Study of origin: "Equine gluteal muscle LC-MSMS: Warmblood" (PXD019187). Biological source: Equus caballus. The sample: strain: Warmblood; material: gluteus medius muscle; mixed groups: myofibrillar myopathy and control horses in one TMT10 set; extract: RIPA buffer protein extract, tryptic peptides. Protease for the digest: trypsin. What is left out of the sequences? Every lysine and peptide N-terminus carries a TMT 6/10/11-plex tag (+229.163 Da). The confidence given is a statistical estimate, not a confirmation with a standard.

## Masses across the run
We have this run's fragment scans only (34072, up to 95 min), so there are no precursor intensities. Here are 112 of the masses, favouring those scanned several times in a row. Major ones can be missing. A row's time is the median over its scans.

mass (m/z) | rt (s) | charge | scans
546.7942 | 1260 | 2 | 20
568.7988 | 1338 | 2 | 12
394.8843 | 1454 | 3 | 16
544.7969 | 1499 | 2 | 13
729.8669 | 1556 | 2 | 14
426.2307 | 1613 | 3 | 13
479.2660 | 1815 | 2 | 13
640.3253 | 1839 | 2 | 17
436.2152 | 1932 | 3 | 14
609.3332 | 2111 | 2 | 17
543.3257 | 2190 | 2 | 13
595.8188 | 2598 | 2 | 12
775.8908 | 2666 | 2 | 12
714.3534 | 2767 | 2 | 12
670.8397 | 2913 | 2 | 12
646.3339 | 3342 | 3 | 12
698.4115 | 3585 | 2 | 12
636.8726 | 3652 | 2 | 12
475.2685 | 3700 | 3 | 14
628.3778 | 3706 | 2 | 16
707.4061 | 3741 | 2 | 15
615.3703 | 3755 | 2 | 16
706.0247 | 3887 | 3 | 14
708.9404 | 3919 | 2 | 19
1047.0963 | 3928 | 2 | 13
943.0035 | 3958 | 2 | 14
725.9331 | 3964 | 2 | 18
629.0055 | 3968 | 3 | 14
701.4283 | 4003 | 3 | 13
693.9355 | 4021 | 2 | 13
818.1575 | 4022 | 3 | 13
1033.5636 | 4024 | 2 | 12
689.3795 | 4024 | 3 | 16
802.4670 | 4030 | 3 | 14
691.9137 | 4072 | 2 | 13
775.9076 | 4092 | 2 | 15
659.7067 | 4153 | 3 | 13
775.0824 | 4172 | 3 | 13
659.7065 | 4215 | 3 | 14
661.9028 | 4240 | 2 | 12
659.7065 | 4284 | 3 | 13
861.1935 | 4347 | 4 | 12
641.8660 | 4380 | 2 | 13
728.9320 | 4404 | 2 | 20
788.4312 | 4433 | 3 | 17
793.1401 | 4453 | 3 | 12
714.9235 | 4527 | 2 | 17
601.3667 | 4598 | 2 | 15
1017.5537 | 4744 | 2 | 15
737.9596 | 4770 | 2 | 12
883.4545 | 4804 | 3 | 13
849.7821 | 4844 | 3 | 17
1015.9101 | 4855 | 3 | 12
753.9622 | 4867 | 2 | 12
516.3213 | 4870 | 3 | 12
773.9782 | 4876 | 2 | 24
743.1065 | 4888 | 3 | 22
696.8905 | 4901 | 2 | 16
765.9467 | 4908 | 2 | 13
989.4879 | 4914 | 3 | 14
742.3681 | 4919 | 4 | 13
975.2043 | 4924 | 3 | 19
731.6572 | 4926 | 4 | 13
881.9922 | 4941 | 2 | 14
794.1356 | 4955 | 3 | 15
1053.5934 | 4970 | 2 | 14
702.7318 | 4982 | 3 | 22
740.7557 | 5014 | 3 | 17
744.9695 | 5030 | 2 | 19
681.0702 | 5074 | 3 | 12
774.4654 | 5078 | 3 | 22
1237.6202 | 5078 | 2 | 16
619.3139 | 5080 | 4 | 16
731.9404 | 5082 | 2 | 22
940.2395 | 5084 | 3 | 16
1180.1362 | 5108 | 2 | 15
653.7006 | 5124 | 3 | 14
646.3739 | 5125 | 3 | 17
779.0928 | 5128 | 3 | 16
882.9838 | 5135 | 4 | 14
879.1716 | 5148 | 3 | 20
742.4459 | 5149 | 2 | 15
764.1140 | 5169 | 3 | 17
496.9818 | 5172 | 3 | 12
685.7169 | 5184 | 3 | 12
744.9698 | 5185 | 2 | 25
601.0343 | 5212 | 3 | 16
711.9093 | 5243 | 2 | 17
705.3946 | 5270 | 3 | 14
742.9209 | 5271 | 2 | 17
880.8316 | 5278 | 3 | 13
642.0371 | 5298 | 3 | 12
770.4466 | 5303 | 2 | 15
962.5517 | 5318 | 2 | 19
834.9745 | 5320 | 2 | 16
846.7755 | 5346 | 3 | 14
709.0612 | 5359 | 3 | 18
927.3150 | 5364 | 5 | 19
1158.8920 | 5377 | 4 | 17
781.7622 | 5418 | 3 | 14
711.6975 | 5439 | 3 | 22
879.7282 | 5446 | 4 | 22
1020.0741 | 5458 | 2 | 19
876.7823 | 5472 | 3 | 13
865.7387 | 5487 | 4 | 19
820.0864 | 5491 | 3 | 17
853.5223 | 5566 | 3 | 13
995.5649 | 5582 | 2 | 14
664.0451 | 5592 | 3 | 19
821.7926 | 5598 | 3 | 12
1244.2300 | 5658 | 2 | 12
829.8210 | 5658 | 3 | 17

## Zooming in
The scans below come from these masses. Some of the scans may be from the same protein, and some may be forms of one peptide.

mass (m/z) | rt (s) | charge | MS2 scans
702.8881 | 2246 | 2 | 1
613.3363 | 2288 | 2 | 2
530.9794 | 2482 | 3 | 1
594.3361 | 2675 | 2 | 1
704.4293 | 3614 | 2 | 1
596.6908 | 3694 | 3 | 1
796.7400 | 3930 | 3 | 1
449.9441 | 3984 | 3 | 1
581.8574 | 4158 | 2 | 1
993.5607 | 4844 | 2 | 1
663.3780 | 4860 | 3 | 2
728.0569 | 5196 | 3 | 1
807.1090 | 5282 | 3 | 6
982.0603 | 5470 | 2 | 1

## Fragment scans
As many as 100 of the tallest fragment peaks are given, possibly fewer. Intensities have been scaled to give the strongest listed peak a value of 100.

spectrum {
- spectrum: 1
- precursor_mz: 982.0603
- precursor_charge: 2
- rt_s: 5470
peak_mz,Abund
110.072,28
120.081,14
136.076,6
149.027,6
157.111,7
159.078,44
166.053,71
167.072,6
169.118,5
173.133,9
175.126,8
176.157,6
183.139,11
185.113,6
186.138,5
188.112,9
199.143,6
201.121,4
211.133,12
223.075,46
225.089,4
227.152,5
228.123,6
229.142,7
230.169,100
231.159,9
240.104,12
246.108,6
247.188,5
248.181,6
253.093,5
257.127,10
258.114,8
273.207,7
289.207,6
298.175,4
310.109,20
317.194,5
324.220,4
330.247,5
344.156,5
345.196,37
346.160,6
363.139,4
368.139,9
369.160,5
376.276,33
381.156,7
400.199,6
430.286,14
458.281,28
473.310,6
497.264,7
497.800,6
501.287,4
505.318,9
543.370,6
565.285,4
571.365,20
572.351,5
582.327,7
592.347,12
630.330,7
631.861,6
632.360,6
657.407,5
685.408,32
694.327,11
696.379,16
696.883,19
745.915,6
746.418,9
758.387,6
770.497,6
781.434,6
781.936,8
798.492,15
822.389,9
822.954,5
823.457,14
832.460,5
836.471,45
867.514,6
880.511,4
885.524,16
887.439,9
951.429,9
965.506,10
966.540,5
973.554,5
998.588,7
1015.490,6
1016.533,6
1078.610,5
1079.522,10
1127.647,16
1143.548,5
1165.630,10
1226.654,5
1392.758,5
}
Labelled peaks:
mz,ion
230.169,tag ion
836.471,y5
345.196,b1
376.276,y1
685.408,b4
458.281,b2
571.365,b3
696.883,y10^2
1127.647,b8
885.524,b6
798.492,b5
120.081,imm F
430.286,a2
592.347,y3
965.506,y6
1165.630,y8
505.318,y2
770.497,a5
867.514,b6-H2O
543.370,a3
973.554,precursor-NH3^2
1392.758,y10
First choice: DLLNLSLEPFSEK
Conf.: very strong

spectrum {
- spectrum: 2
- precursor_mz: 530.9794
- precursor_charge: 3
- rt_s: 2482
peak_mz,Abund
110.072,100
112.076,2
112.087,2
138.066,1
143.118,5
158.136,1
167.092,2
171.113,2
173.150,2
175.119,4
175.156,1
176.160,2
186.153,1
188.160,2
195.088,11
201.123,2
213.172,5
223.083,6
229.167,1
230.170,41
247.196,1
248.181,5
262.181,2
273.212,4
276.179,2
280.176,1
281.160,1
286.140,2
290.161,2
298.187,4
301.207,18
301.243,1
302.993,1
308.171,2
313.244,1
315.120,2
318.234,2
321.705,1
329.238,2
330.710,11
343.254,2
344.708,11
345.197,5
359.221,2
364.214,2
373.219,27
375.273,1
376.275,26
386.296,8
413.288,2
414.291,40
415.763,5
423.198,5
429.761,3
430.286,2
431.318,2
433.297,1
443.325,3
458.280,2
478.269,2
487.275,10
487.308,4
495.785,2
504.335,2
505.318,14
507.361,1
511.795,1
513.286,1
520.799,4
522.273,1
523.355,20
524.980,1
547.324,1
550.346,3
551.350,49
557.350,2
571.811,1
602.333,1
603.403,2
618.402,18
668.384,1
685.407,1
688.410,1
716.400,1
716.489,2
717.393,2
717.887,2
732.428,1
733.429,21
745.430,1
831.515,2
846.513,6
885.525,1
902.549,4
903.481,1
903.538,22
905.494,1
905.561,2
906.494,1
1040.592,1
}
Labelled peaks:
mz,ion
110.072,imm H
551.350,b3
230.170,tag ion
414.291,b2
373.219,b5^2
376.275,y1
903.538,y6
733.429,y4
523.355,a3
301.207,b1
618.402,y3
505.318,y2
195.088,int(HG)
344.708,b4^2
487.275,b7^2
386.296,a2
846.513,y5
143.118,int(GI-CO)
423.198,int(HGID)
273.212,a1
487.308,y2-H2O
520.799,y7^2
429.761,b6^2
286.140,int(GID)
308.171,int(HGI)
276.179,b3^2
478.269,b7-H2O^2
167.092,int(HG-CO)
171.113,int(GI)
364.214,b5-H2O^2
745.430,b5
688.410,b4
1040.592,y7
716.400,y4-NH3
524.980,precursor-H2O^3
511.795,y7-H2O^2
885.525,y6-H2O
First choice: ALHHGIDLEK
Conf.: very strong

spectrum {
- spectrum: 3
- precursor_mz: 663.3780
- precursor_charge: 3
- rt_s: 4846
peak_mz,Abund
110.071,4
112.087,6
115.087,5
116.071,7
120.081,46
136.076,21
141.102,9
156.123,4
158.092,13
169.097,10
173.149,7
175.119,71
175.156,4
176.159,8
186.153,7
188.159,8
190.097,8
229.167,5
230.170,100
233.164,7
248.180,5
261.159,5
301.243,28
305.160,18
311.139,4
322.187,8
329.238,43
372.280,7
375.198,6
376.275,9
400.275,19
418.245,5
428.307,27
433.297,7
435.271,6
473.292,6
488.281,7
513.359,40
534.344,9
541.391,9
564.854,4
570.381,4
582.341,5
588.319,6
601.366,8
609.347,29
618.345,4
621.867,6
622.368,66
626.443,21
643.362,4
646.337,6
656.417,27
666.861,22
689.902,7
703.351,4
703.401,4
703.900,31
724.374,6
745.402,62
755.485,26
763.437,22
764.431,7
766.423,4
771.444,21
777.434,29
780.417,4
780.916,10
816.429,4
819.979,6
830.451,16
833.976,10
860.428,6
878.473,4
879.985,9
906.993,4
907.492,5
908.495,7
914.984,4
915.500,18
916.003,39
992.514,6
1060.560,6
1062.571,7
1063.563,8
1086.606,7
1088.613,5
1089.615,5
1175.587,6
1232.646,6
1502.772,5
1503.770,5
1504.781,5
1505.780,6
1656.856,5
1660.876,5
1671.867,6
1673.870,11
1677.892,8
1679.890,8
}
Labelled peaks:
mz,ion
230.170,tag ion
175.119,y1
513.359,b3
755.485,b5
136.076,imm Y
626.443,b4
400.275,b2
158.092,y1-NH3
601.366,y5
372.280,a2
764.431,y6
488.281,y4
375.198,y3
112.087,imm R-NH3
992.514,y8
878.473,y7
First choice: GLLIEPAANNYLLAER isolated at M+2
Conf.: very strong

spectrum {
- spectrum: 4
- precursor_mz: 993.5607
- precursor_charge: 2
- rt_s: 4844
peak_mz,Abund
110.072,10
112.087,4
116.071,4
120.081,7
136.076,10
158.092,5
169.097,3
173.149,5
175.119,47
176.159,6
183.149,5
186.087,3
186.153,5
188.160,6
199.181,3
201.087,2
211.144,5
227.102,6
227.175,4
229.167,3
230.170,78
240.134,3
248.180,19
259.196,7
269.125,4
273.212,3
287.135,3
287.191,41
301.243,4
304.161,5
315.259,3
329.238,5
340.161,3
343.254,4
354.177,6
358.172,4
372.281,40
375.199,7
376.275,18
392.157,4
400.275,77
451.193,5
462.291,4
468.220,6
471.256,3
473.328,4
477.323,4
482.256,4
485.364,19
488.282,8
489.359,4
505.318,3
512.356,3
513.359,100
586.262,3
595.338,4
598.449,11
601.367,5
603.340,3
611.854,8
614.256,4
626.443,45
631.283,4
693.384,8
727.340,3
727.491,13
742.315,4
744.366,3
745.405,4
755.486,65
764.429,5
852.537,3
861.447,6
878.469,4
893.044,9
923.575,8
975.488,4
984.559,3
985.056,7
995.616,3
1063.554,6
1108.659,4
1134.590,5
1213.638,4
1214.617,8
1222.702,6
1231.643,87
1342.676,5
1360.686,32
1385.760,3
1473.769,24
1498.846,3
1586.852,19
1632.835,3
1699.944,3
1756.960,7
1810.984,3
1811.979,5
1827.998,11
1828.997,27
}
Labelled peaks:
mz,ion
513.359,b3
1231.643,y11
230.170,tag ion
400.275,b2
755.486,b5
175.119,y1
626.443,b4
287.191,b1
372.281,a2
1360.686,y12
1473.769,y13
485.364,a3
1586.852,y14
727.491,a5
598.449,a4
136.076,imm Y
923.575,b7
1214.617,y11-NH3
488.282,y4
259.196,a1
375.199,y3
985.056,precursor-NH3^2
1222.702,b10
227.102,int(EP)
468.220,int(PAANN)
354.177,int(PAAN)
1063.554,y9
861.447,y7-NH3
1134.590,y10
601.367,y5
1342.676,y12-H2O
764.429,y6
158.092,y1-NH3
304.161,y2
358.172,y3-NH3
878.469,y7
631.283,int(PAANNY)
392.157,int(NNY)
227.175,int(LL)
112.087,imm R-NH3
1108.659,b9
1213.638,y11-H2O
975.488,y8-NH3
169.097,int(PA)
1699.944,y15
287.135,y2-NH3
852.537,b6
199.181,int(LL-CO)
240.134,int(PAA)
984.559,precursor-H2O^2
1498.846,b12
471.256,y4-NH3
1385.760,b11
186.087,int(AN)
201.087,int(AE)
First choice: GLLIEPAANNYLLAER
Conf.: very strong

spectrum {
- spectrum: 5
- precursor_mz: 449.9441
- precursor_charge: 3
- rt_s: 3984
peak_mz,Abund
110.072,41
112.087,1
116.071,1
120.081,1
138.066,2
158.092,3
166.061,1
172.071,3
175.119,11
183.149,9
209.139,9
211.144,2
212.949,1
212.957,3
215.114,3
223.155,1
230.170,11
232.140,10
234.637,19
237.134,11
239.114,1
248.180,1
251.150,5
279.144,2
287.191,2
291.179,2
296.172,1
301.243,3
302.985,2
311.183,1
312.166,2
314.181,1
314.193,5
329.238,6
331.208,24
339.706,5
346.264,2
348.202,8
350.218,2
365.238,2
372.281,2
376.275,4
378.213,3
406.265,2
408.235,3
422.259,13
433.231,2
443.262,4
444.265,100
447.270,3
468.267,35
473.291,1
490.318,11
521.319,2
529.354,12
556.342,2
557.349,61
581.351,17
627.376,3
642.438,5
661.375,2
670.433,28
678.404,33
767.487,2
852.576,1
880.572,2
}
Labelled peaks:
mz,ion
444.265,b2
557.349,b3
110.072,imm H
468.267,y4
678.404,y6
670.433,b4
331.208,y3
234.637,y4^2
581.351,y5
529.354,a3
175.119,y1
237.134,int(HV)
230.170,tag ion
232.140,y2
183.149,int(LP-CO)
209.139,int(HV-CO)
348.202,int(PLH)
329.238,b1
642.438,a4
251.150,int(LH)
339.706,y6^2
215.114,y2-NH3
158.092,y1-NH3
447.270,int(PLHV)
301.243,a1
291.179,y5^2
880.572,b6
350.218,int(LHV)
661.375,y6-NH3
211.144,int(LP)
767.487,b5
314.181,y3-NH3
112.087,imm R-NH3
223.155,int(LH-CO)
852.576,a6
First choice: VDLLPLHVGR
Conf.: very strong

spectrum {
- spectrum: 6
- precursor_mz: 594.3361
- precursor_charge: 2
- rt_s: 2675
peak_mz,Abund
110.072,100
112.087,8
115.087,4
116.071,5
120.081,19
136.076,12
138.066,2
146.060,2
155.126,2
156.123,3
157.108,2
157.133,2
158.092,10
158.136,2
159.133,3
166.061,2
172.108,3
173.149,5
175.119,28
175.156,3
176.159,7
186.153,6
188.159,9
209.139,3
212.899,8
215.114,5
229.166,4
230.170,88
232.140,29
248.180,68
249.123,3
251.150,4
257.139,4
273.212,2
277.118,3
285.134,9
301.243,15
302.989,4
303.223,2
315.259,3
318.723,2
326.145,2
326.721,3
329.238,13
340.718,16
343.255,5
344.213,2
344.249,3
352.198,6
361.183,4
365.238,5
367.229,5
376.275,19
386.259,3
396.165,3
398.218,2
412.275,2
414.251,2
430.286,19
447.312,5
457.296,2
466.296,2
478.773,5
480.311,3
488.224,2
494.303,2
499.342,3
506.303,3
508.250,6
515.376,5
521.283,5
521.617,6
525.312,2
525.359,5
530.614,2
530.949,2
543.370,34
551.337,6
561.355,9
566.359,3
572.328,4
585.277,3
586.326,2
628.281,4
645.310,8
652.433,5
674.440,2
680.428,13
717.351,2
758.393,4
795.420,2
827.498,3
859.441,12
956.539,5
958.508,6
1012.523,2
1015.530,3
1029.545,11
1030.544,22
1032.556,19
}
Labelled peaks:
mz,ion
110.072,imm H
230.170,tag ion
543.370,b3
232.140,y2
175.119,y1
430.286,b2
120.081,imm F
340.718,b4^2
301.243,a1
680.428,b4
329.238,b1
859.441,y7
158.092,y1-NH3
285.134,int(HF)
645.310,y5
112.087,imm R-NH3
508.250,y4
352.198,int(TLH)
215.114,y2-NH3
652.433,a4
478.773,b6^2
515.376,a3
956.539,b6
525.359,b3-H2O
758.393,y6
251.150,int(LH)
257.139,int(HF-CO)
361.183,y3
628.281,y5-NH3
827.498,b5
277.118,int(FE)
249.123,int(FE-CO)
157.108,y1-H2O
414.251,b5^2
412.275,b2-H2O
398.218,int(LHF)
First choice: VTLHFEGR
Conf.: very strong

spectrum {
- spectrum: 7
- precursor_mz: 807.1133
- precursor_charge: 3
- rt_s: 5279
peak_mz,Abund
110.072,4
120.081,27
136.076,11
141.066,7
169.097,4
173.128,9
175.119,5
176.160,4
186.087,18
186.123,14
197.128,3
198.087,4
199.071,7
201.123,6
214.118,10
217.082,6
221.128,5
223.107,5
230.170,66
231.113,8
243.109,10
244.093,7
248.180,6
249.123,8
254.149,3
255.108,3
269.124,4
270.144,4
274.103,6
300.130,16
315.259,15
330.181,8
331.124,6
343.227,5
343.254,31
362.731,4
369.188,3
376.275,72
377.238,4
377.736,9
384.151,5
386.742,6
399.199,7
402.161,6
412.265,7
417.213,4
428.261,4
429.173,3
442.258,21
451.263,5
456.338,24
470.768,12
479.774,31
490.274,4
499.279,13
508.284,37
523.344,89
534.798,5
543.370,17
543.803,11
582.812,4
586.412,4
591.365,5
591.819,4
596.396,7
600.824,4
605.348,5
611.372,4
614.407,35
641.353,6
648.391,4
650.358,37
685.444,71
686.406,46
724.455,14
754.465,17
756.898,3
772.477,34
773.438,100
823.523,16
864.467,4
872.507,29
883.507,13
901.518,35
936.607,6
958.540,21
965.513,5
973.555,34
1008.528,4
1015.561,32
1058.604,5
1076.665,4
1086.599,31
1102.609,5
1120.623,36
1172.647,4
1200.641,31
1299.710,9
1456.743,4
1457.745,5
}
Labelled peaks:
mz,ion
773.438,y4
523.344,y2
376.275,y1
685.444,b5
230.170,tag ion
686.406,y3
1120.623,y7
901.518,b7
614.407,b4
973.555,y6
772.477,b6
1015.561,b9
1200.641,b11
1086.599,b10
343.254,b1
872.507,y5
120.081,imm F
456.338,b2
958.540,b8
186.087,int(AN)
543.370,b3
754.465,b6-H2O
300.130,int(GGAN)
315.259,a1
186.123,int(NV-CO)
883.507,b7-H2O
136.076,imm Y
243.109,int(GAN)
214.118,int(NV)
173.128,int(IS-CO)
1299.710,b12
231.113,int(FT-H2O)
249.123,int(FT)
596.396,b4-H2O
199.071,int(SE-H2O)
244.093,int(EGG)
331.124,int(SEGG)
274.103,int(SEG)
217.082,int(SE)
201.123,int(IS)
221.128,int(FT-CO)
1102.609,y7-H2O
1058.604,a10
1172.647,a11
586.412,a4
First choice: IISAASEGGANVFTVSYFK
Conf.: very strong

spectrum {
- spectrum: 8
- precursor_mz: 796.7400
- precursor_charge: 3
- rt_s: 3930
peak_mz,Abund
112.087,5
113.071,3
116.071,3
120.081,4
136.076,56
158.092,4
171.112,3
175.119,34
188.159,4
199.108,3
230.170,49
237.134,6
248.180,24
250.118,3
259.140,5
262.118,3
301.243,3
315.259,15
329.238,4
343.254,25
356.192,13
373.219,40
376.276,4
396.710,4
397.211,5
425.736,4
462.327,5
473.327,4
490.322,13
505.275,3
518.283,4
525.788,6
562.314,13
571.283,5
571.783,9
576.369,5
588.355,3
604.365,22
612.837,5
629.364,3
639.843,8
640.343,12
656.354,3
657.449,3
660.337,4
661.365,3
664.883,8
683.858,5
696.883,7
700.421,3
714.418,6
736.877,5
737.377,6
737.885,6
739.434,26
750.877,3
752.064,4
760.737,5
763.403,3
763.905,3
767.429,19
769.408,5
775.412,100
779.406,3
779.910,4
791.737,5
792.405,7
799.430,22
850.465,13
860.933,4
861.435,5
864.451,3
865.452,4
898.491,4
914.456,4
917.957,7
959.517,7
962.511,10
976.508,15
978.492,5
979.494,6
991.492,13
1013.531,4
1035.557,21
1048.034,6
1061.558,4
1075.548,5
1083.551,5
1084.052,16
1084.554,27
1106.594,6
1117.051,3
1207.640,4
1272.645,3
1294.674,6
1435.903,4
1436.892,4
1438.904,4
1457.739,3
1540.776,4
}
Labelled peaks:
mz,ion
775.412,precursor-CH4SO^3
136.076,imm Y
230.170,tag ion
373.219,y3
175.119,y1
739.434,a4
343.254,b1
799.430,y7
604.365,b3
1035.557,y9-NH3
767.429,b4
315.259,a1
850.465,b5-CH4SO
562.314,y10^2
356.192,y3-NH3
490.322,b2
737.885,y13^2
1106.594,y10-NH3
1294.674,y12-NH3
1048.034,b16-H2O^2
612.837,y11^2
112.087,imm R-NH3
462.327,a2
576.369,a3
259.140,y2-NH3
914.456,b5
120.081,imm F
158.092,y1-NH3
518.283,y9-NH3^2
1207.640,y11-NH3
1013.531,b6-CH4SO
1272.645,b9-CH4SO
1457.739,y13-NH3
656.354,y12^2
First choice: LFNYM[Oxidation]YSTAPRPSLEPTR
Conf.: very strong

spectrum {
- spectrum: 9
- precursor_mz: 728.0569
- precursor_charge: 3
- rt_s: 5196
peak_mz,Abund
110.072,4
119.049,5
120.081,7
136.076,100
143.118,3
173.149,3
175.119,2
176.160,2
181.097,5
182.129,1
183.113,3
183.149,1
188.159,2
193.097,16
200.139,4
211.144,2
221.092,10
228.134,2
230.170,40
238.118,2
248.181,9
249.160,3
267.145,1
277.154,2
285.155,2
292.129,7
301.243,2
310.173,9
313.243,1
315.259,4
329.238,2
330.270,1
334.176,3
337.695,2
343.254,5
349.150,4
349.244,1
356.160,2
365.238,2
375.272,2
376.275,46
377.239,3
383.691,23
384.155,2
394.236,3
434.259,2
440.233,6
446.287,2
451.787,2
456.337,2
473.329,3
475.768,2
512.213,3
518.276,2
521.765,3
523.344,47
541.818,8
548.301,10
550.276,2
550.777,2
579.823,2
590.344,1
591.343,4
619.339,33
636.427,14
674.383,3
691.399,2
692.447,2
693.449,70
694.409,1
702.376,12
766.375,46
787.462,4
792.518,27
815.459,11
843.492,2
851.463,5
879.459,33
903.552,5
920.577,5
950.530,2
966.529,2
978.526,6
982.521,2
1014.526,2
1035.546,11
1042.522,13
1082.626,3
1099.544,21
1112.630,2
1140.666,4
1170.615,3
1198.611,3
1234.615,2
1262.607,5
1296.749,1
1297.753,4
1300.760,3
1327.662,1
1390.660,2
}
Labelled peaks:
mz,ion
136.076,imm Y
693.449,y4
523.344,y2
766.375,b5
376.275,y1
230.170,tag ion
879.459,b6
619.339,b4
792.518,y5
1099.544,b8
193.097,int(YG-CO)
636.427,y3
1042.522,b7
702.376,b5-CH4SO
815.459,b6-CH4SO
1035.546,b8-CH4SO
548.301,b3
221.092,int(YG)
292.129,int(YQ)
120.081,imm F
978.526,b7-CH4SO
920.577,y6
1262.607,b9
851.463,a6
903.552,y6-NH3
349.150,int(GYQ)
1140.666,y8
591.343,a4
200.139,int(QV-CO)
334.176,int(LYG)
512.213,int(YGYQ)
249.160,int(LY-CO)
1198.611,b9-CH4SO
377.239,b1
1234.615,a9
228.134,int(QV)
1014.526,a7
277.154,int(LY)
1390.660,b10
434.259,b2
285.155,int(QVG)
384.155,int(YGY)
349.244,a1
First choice: FGNAM[Oxidation]LYGYQVGLFK
Conf.: very strong

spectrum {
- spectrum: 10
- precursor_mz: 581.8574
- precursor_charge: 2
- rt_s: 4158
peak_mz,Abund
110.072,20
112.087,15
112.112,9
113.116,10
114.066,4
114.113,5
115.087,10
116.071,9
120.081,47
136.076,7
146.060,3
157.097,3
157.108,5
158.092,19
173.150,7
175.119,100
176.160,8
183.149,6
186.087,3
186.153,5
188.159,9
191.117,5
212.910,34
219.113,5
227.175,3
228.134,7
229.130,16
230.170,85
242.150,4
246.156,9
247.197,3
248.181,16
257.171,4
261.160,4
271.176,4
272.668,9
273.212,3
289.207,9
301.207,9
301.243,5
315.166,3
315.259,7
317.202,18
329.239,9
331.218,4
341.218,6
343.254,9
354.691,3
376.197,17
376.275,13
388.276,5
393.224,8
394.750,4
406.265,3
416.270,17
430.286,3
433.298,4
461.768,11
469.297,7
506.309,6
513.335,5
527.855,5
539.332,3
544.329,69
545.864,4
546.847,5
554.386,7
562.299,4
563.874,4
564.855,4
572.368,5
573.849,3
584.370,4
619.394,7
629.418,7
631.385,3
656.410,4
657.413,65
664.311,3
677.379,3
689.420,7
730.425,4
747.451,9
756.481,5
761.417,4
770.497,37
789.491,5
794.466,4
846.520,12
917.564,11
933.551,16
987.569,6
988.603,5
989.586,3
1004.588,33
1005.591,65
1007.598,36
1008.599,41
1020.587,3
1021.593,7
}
Labelled peaks:
mz,ion
175.119,y1
230.170,tag ion
544.329,b3
657.413,b4
120.081,imm F
770.497,b5
158.092,y1-NH3
317.202,b1
376.197,y3-NH3
416.270,b2
229.130,y2-NH3
112.087,imm R-NH3
846.520,y7
917.564,b6
747.451,y6
246.156,y2
289.207,a1
393.224,y3
228.134,int(VQ)
619.394,y5
629.418,a4
506.309,y4
341.218,int(VQL)
157.108,y1-H2O
191.117,int(FA-CO)
388.276,a2
988.603,b7
219.113,int(FA)
242.150,int(QL)
730.425,y6-NH3
261.160,int(LF)
227.175,int(LL)
First choice: SVQLLFAR
Conf.: very strong

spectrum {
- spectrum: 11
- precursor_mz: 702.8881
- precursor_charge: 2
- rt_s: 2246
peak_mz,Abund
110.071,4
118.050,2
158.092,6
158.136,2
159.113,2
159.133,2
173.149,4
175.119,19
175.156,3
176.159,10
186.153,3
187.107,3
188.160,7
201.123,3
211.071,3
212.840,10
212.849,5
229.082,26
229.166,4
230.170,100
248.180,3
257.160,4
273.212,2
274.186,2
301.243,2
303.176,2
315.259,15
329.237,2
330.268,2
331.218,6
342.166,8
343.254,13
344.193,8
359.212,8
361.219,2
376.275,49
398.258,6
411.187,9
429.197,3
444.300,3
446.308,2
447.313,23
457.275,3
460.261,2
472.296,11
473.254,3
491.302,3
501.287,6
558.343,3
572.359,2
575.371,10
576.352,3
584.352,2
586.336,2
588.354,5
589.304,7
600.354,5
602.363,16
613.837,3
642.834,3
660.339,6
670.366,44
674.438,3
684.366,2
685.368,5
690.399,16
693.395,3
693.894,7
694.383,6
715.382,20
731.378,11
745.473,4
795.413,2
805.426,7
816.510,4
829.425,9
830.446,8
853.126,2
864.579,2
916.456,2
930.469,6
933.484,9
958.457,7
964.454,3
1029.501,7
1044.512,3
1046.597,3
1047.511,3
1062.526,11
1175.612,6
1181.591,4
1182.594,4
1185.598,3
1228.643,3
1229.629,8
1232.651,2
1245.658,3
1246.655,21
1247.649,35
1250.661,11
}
Labelled peaks:
mz,ion
230.170,tag ion
376.275,y1
447.313,y2
715.382,b4
690.399,y4
315.259,a1
343.254,b1
1062.526,y7
472.296,b2
829.425,b5
933.484,y6
1029.501,b7
805.426,y5
694.383,precursor-NH3^2
600.354,b3
576.352,y3
444.300,a2
1044.512,y7-H2O
558.343,y3-H2O
572.359,a3
916.456,y6-NH3
First choice: IEQDNEAK
Conf.: very strong

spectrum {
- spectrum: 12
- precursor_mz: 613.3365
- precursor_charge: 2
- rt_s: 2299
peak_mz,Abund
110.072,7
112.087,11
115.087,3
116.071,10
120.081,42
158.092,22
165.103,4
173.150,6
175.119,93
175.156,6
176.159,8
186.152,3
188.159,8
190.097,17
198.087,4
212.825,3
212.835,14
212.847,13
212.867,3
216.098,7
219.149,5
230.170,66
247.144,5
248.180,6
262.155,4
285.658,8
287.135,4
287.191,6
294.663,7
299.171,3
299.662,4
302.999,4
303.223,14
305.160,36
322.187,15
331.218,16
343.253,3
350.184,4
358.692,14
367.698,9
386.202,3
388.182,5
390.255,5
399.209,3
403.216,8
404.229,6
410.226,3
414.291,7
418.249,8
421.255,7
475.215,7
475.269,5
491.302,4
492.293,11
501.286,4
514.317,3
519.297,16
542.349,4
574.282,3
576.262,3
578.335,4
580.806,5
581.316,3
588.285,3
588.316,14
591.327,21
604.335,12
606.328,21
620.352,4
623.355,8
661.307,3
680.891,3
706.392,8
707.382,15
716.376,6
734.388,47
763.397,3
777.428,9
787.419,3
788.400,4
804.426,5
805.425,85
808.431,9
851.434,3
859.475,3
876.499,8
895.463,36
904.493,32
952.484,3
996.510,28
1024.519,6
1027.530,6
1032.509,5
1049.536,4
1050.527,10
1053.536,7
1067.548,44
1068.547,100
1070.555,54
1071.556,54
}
Labelled peaks:
mz,ion
175.119,y1
805.425,b6
230.170,tag ion
734.388,b5
120.081,imm F
895.463,y8
305.160,y2-NH3
904.493,b7
158.092,y1-NH3
606.328,b4
331.218,b1
519.297,b3
707.382,y6
322.187,y2
588.316,b4-H2O
303.223,a1
604.335,precursor-H2O^2
492.293,y4
112.087,imm R-NH3
808.431,y7
777.428,a6
706.392,a5
876.499,a7
418.249,b2
421.255,y3
216.098,int(SQ)
716.376,b5-H2O
404.229,y3-NH3
247.144,int(VF)
475.269,y4-NH3
388.182,int(TSQA)
219.149,int(VF-CO)
390.255,a2
198.087,int(SQ-H2O)
491.302,a3
788.400,b6-NH3
578.335,a4
620.352,y5
287.135,int(SQA)
501.286,b3-H2O
299.171,int(QAV)
386.202,int(SQAV)
787.419,b6-H2O
First choice: TSTSQAVFR
Conf.: very strong

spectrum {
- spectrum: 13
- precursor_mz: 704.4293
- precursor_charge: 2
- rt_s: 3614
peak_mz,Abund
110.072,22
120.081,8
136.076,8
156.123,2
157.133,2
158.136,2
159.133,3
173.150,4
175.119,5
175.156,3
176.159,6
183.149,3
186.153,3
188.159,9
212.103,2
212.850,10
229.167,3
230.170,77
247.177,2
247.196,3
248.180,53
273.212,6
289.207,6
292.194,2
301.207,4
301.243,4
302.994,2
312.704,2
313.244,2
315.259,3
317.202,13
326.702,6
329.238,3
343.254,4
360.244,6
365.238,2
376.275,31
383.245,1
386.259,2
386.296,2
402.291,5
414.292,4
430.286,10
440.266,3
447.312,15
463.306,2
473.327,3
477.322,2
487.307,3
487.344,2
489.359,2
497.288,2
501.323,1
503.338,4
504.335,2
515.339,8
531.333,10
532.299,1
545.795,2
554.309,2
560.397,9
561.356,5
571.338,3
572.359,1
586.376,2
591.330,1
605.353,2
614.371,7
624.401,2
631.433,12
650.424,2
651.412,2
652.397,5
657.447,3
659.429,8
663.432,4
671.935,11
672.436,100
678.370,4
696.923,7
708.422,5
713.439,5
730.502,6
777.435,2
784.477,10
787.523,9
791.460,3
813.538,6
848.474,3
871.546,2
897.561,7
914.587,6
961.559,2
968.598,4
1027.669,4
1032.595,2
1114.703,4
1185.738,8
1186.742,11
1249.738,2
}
Labelled peaks:
mz,ion
672.436,precursor-CH4SO^2
230.170,tag ion
376.275,y1
447.312,y2
317.202,b1
631.433,y4
430.286,b2
784.477,b6-CH4SO
531.333,b3
560.397,y3
897.561,b7-CH4SO
614.371,b4-CH4SO
914.587,y7-CH4SO
289.207,a1
813.538,y6-CH4SO
730.502,y5
402.291,a2
713.439,b5-CH4SO
968.598,b8-CH4SO
678.370,b4
1027.669,y8-CH4SO
503.338,a3
848.474,b6
777.435,b5
961.559,b7
1032.595,b8
First choice: SLTM[Oxidation]VALAK
Conf.: very strong

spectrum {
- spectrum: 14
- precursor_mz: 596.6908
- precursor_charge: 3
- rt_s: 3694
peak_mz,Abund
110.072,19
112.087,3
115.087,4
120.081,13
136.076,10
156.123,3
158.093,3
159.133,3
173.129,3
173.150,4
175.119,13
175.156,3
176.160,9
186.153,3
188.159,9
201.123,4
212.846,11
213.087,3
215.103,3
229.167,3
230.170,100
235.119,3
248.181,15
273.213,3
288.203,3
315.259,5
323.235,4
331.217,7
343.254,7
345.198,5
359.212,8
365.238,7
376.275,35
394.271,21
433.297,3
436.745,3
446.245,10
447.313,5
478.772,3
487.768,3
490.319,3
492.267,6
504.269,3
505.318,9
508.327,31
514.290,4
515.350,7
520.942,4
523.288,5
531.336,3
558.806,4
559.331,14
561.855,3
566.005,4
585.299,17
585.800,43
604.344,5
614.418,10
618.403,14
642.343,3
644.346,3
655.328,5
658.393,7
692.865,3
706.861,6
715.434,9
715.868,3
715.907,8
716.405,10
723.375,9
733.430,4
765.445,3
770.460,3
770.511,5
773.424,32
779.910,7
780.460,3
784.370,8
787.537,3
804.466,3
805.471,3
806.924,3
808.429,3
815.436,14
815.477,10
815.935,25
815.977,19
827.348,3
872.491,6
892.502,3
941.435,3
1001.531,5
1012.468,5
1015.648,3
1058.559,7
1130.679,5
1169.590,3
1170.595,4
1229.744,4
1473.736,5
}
Labelled peaks:
mz,ion
230.170,tag ion
376.275,y1
773.424,b5
508.327,y7^2
394.271,y5^2
559.331,b3
614.418,y3-NH3
446.245,b2
715.434,y11^2
359.212,b1
658.393,b4
1058.559,b8
331.217,a1
515.350,y2-NH3
872.491,b6
1130.679,y8
1001.531,b7
770.511,y5-NH3
1229.744,y9
787.537,y5
531.336,a3
112.087,imm R-NH3
1015.648,y7
First choice: ESIVDVEGVVRK
Conf.: very strong

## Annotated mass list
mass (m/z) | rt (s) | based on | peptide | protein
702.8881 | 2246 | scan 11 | IEQDNEAK | TPM1
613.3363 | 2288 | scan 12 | TSTSQAVFR | DARS1
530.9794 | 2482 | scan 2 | ALHHGIDLEK | DARS1
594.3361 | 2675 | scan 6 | VTLHFEGR | TGM2
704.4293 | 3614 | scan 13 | SLTM[Oxidation]VALAK | TPM1
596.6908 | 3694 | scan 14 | ESIVDVEGVVRK | DARS1
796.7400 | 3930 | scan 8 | LFNYM[Oxidation]YSTAPRPSLEPTR | PDK3
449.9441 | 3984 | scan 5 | VDLLPLHVGR | TGM2
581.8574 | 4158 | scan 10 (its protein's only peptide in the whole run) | SVQLLFAR | VPS13C (rests on one peptide)
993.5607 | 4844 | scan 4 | GLLIEPAANNYLLAER | TGM2
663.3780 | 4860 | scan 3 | GLLIEPAANNYLLAER isolated at M+2 | TGM2
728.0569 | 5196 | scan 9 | FGNAM[Oxidation]LYGYQVGLFK | TPM1
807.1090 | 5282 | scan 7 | IISAASEGGANVFTVSYFK | DARS1
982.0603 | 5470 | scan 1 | DLLNLSLEPFSEK | TGM2

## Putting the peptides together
- Scans 1, 3, 4, 5 and 6: 4 peptides of Protein-glutamine gamma-glutamyltransferase 2 (TGM2, A0A9L0SSX2). These scans cover residues 41-48, 447-459, 484-499 and 571-580 of its 606 residues.
- Scans 2, 7, 12 and 14: 4 peptides of Aspartate--tRNA ligase, cytoplasmic (DARS1, A0A3Q2LHT8). These scans cover residues 111-122, 214-222, 248-266 and 467-476 of its 526 residues.
- Scans 9, 11 and 13: 3 peptides of Serine beta-lactamase-like protein LACTB, mitochondrial (TPM1, A0A5F5PL31). These scans cover residues 170-178, 274-281 and 417-431 of its 556 residues.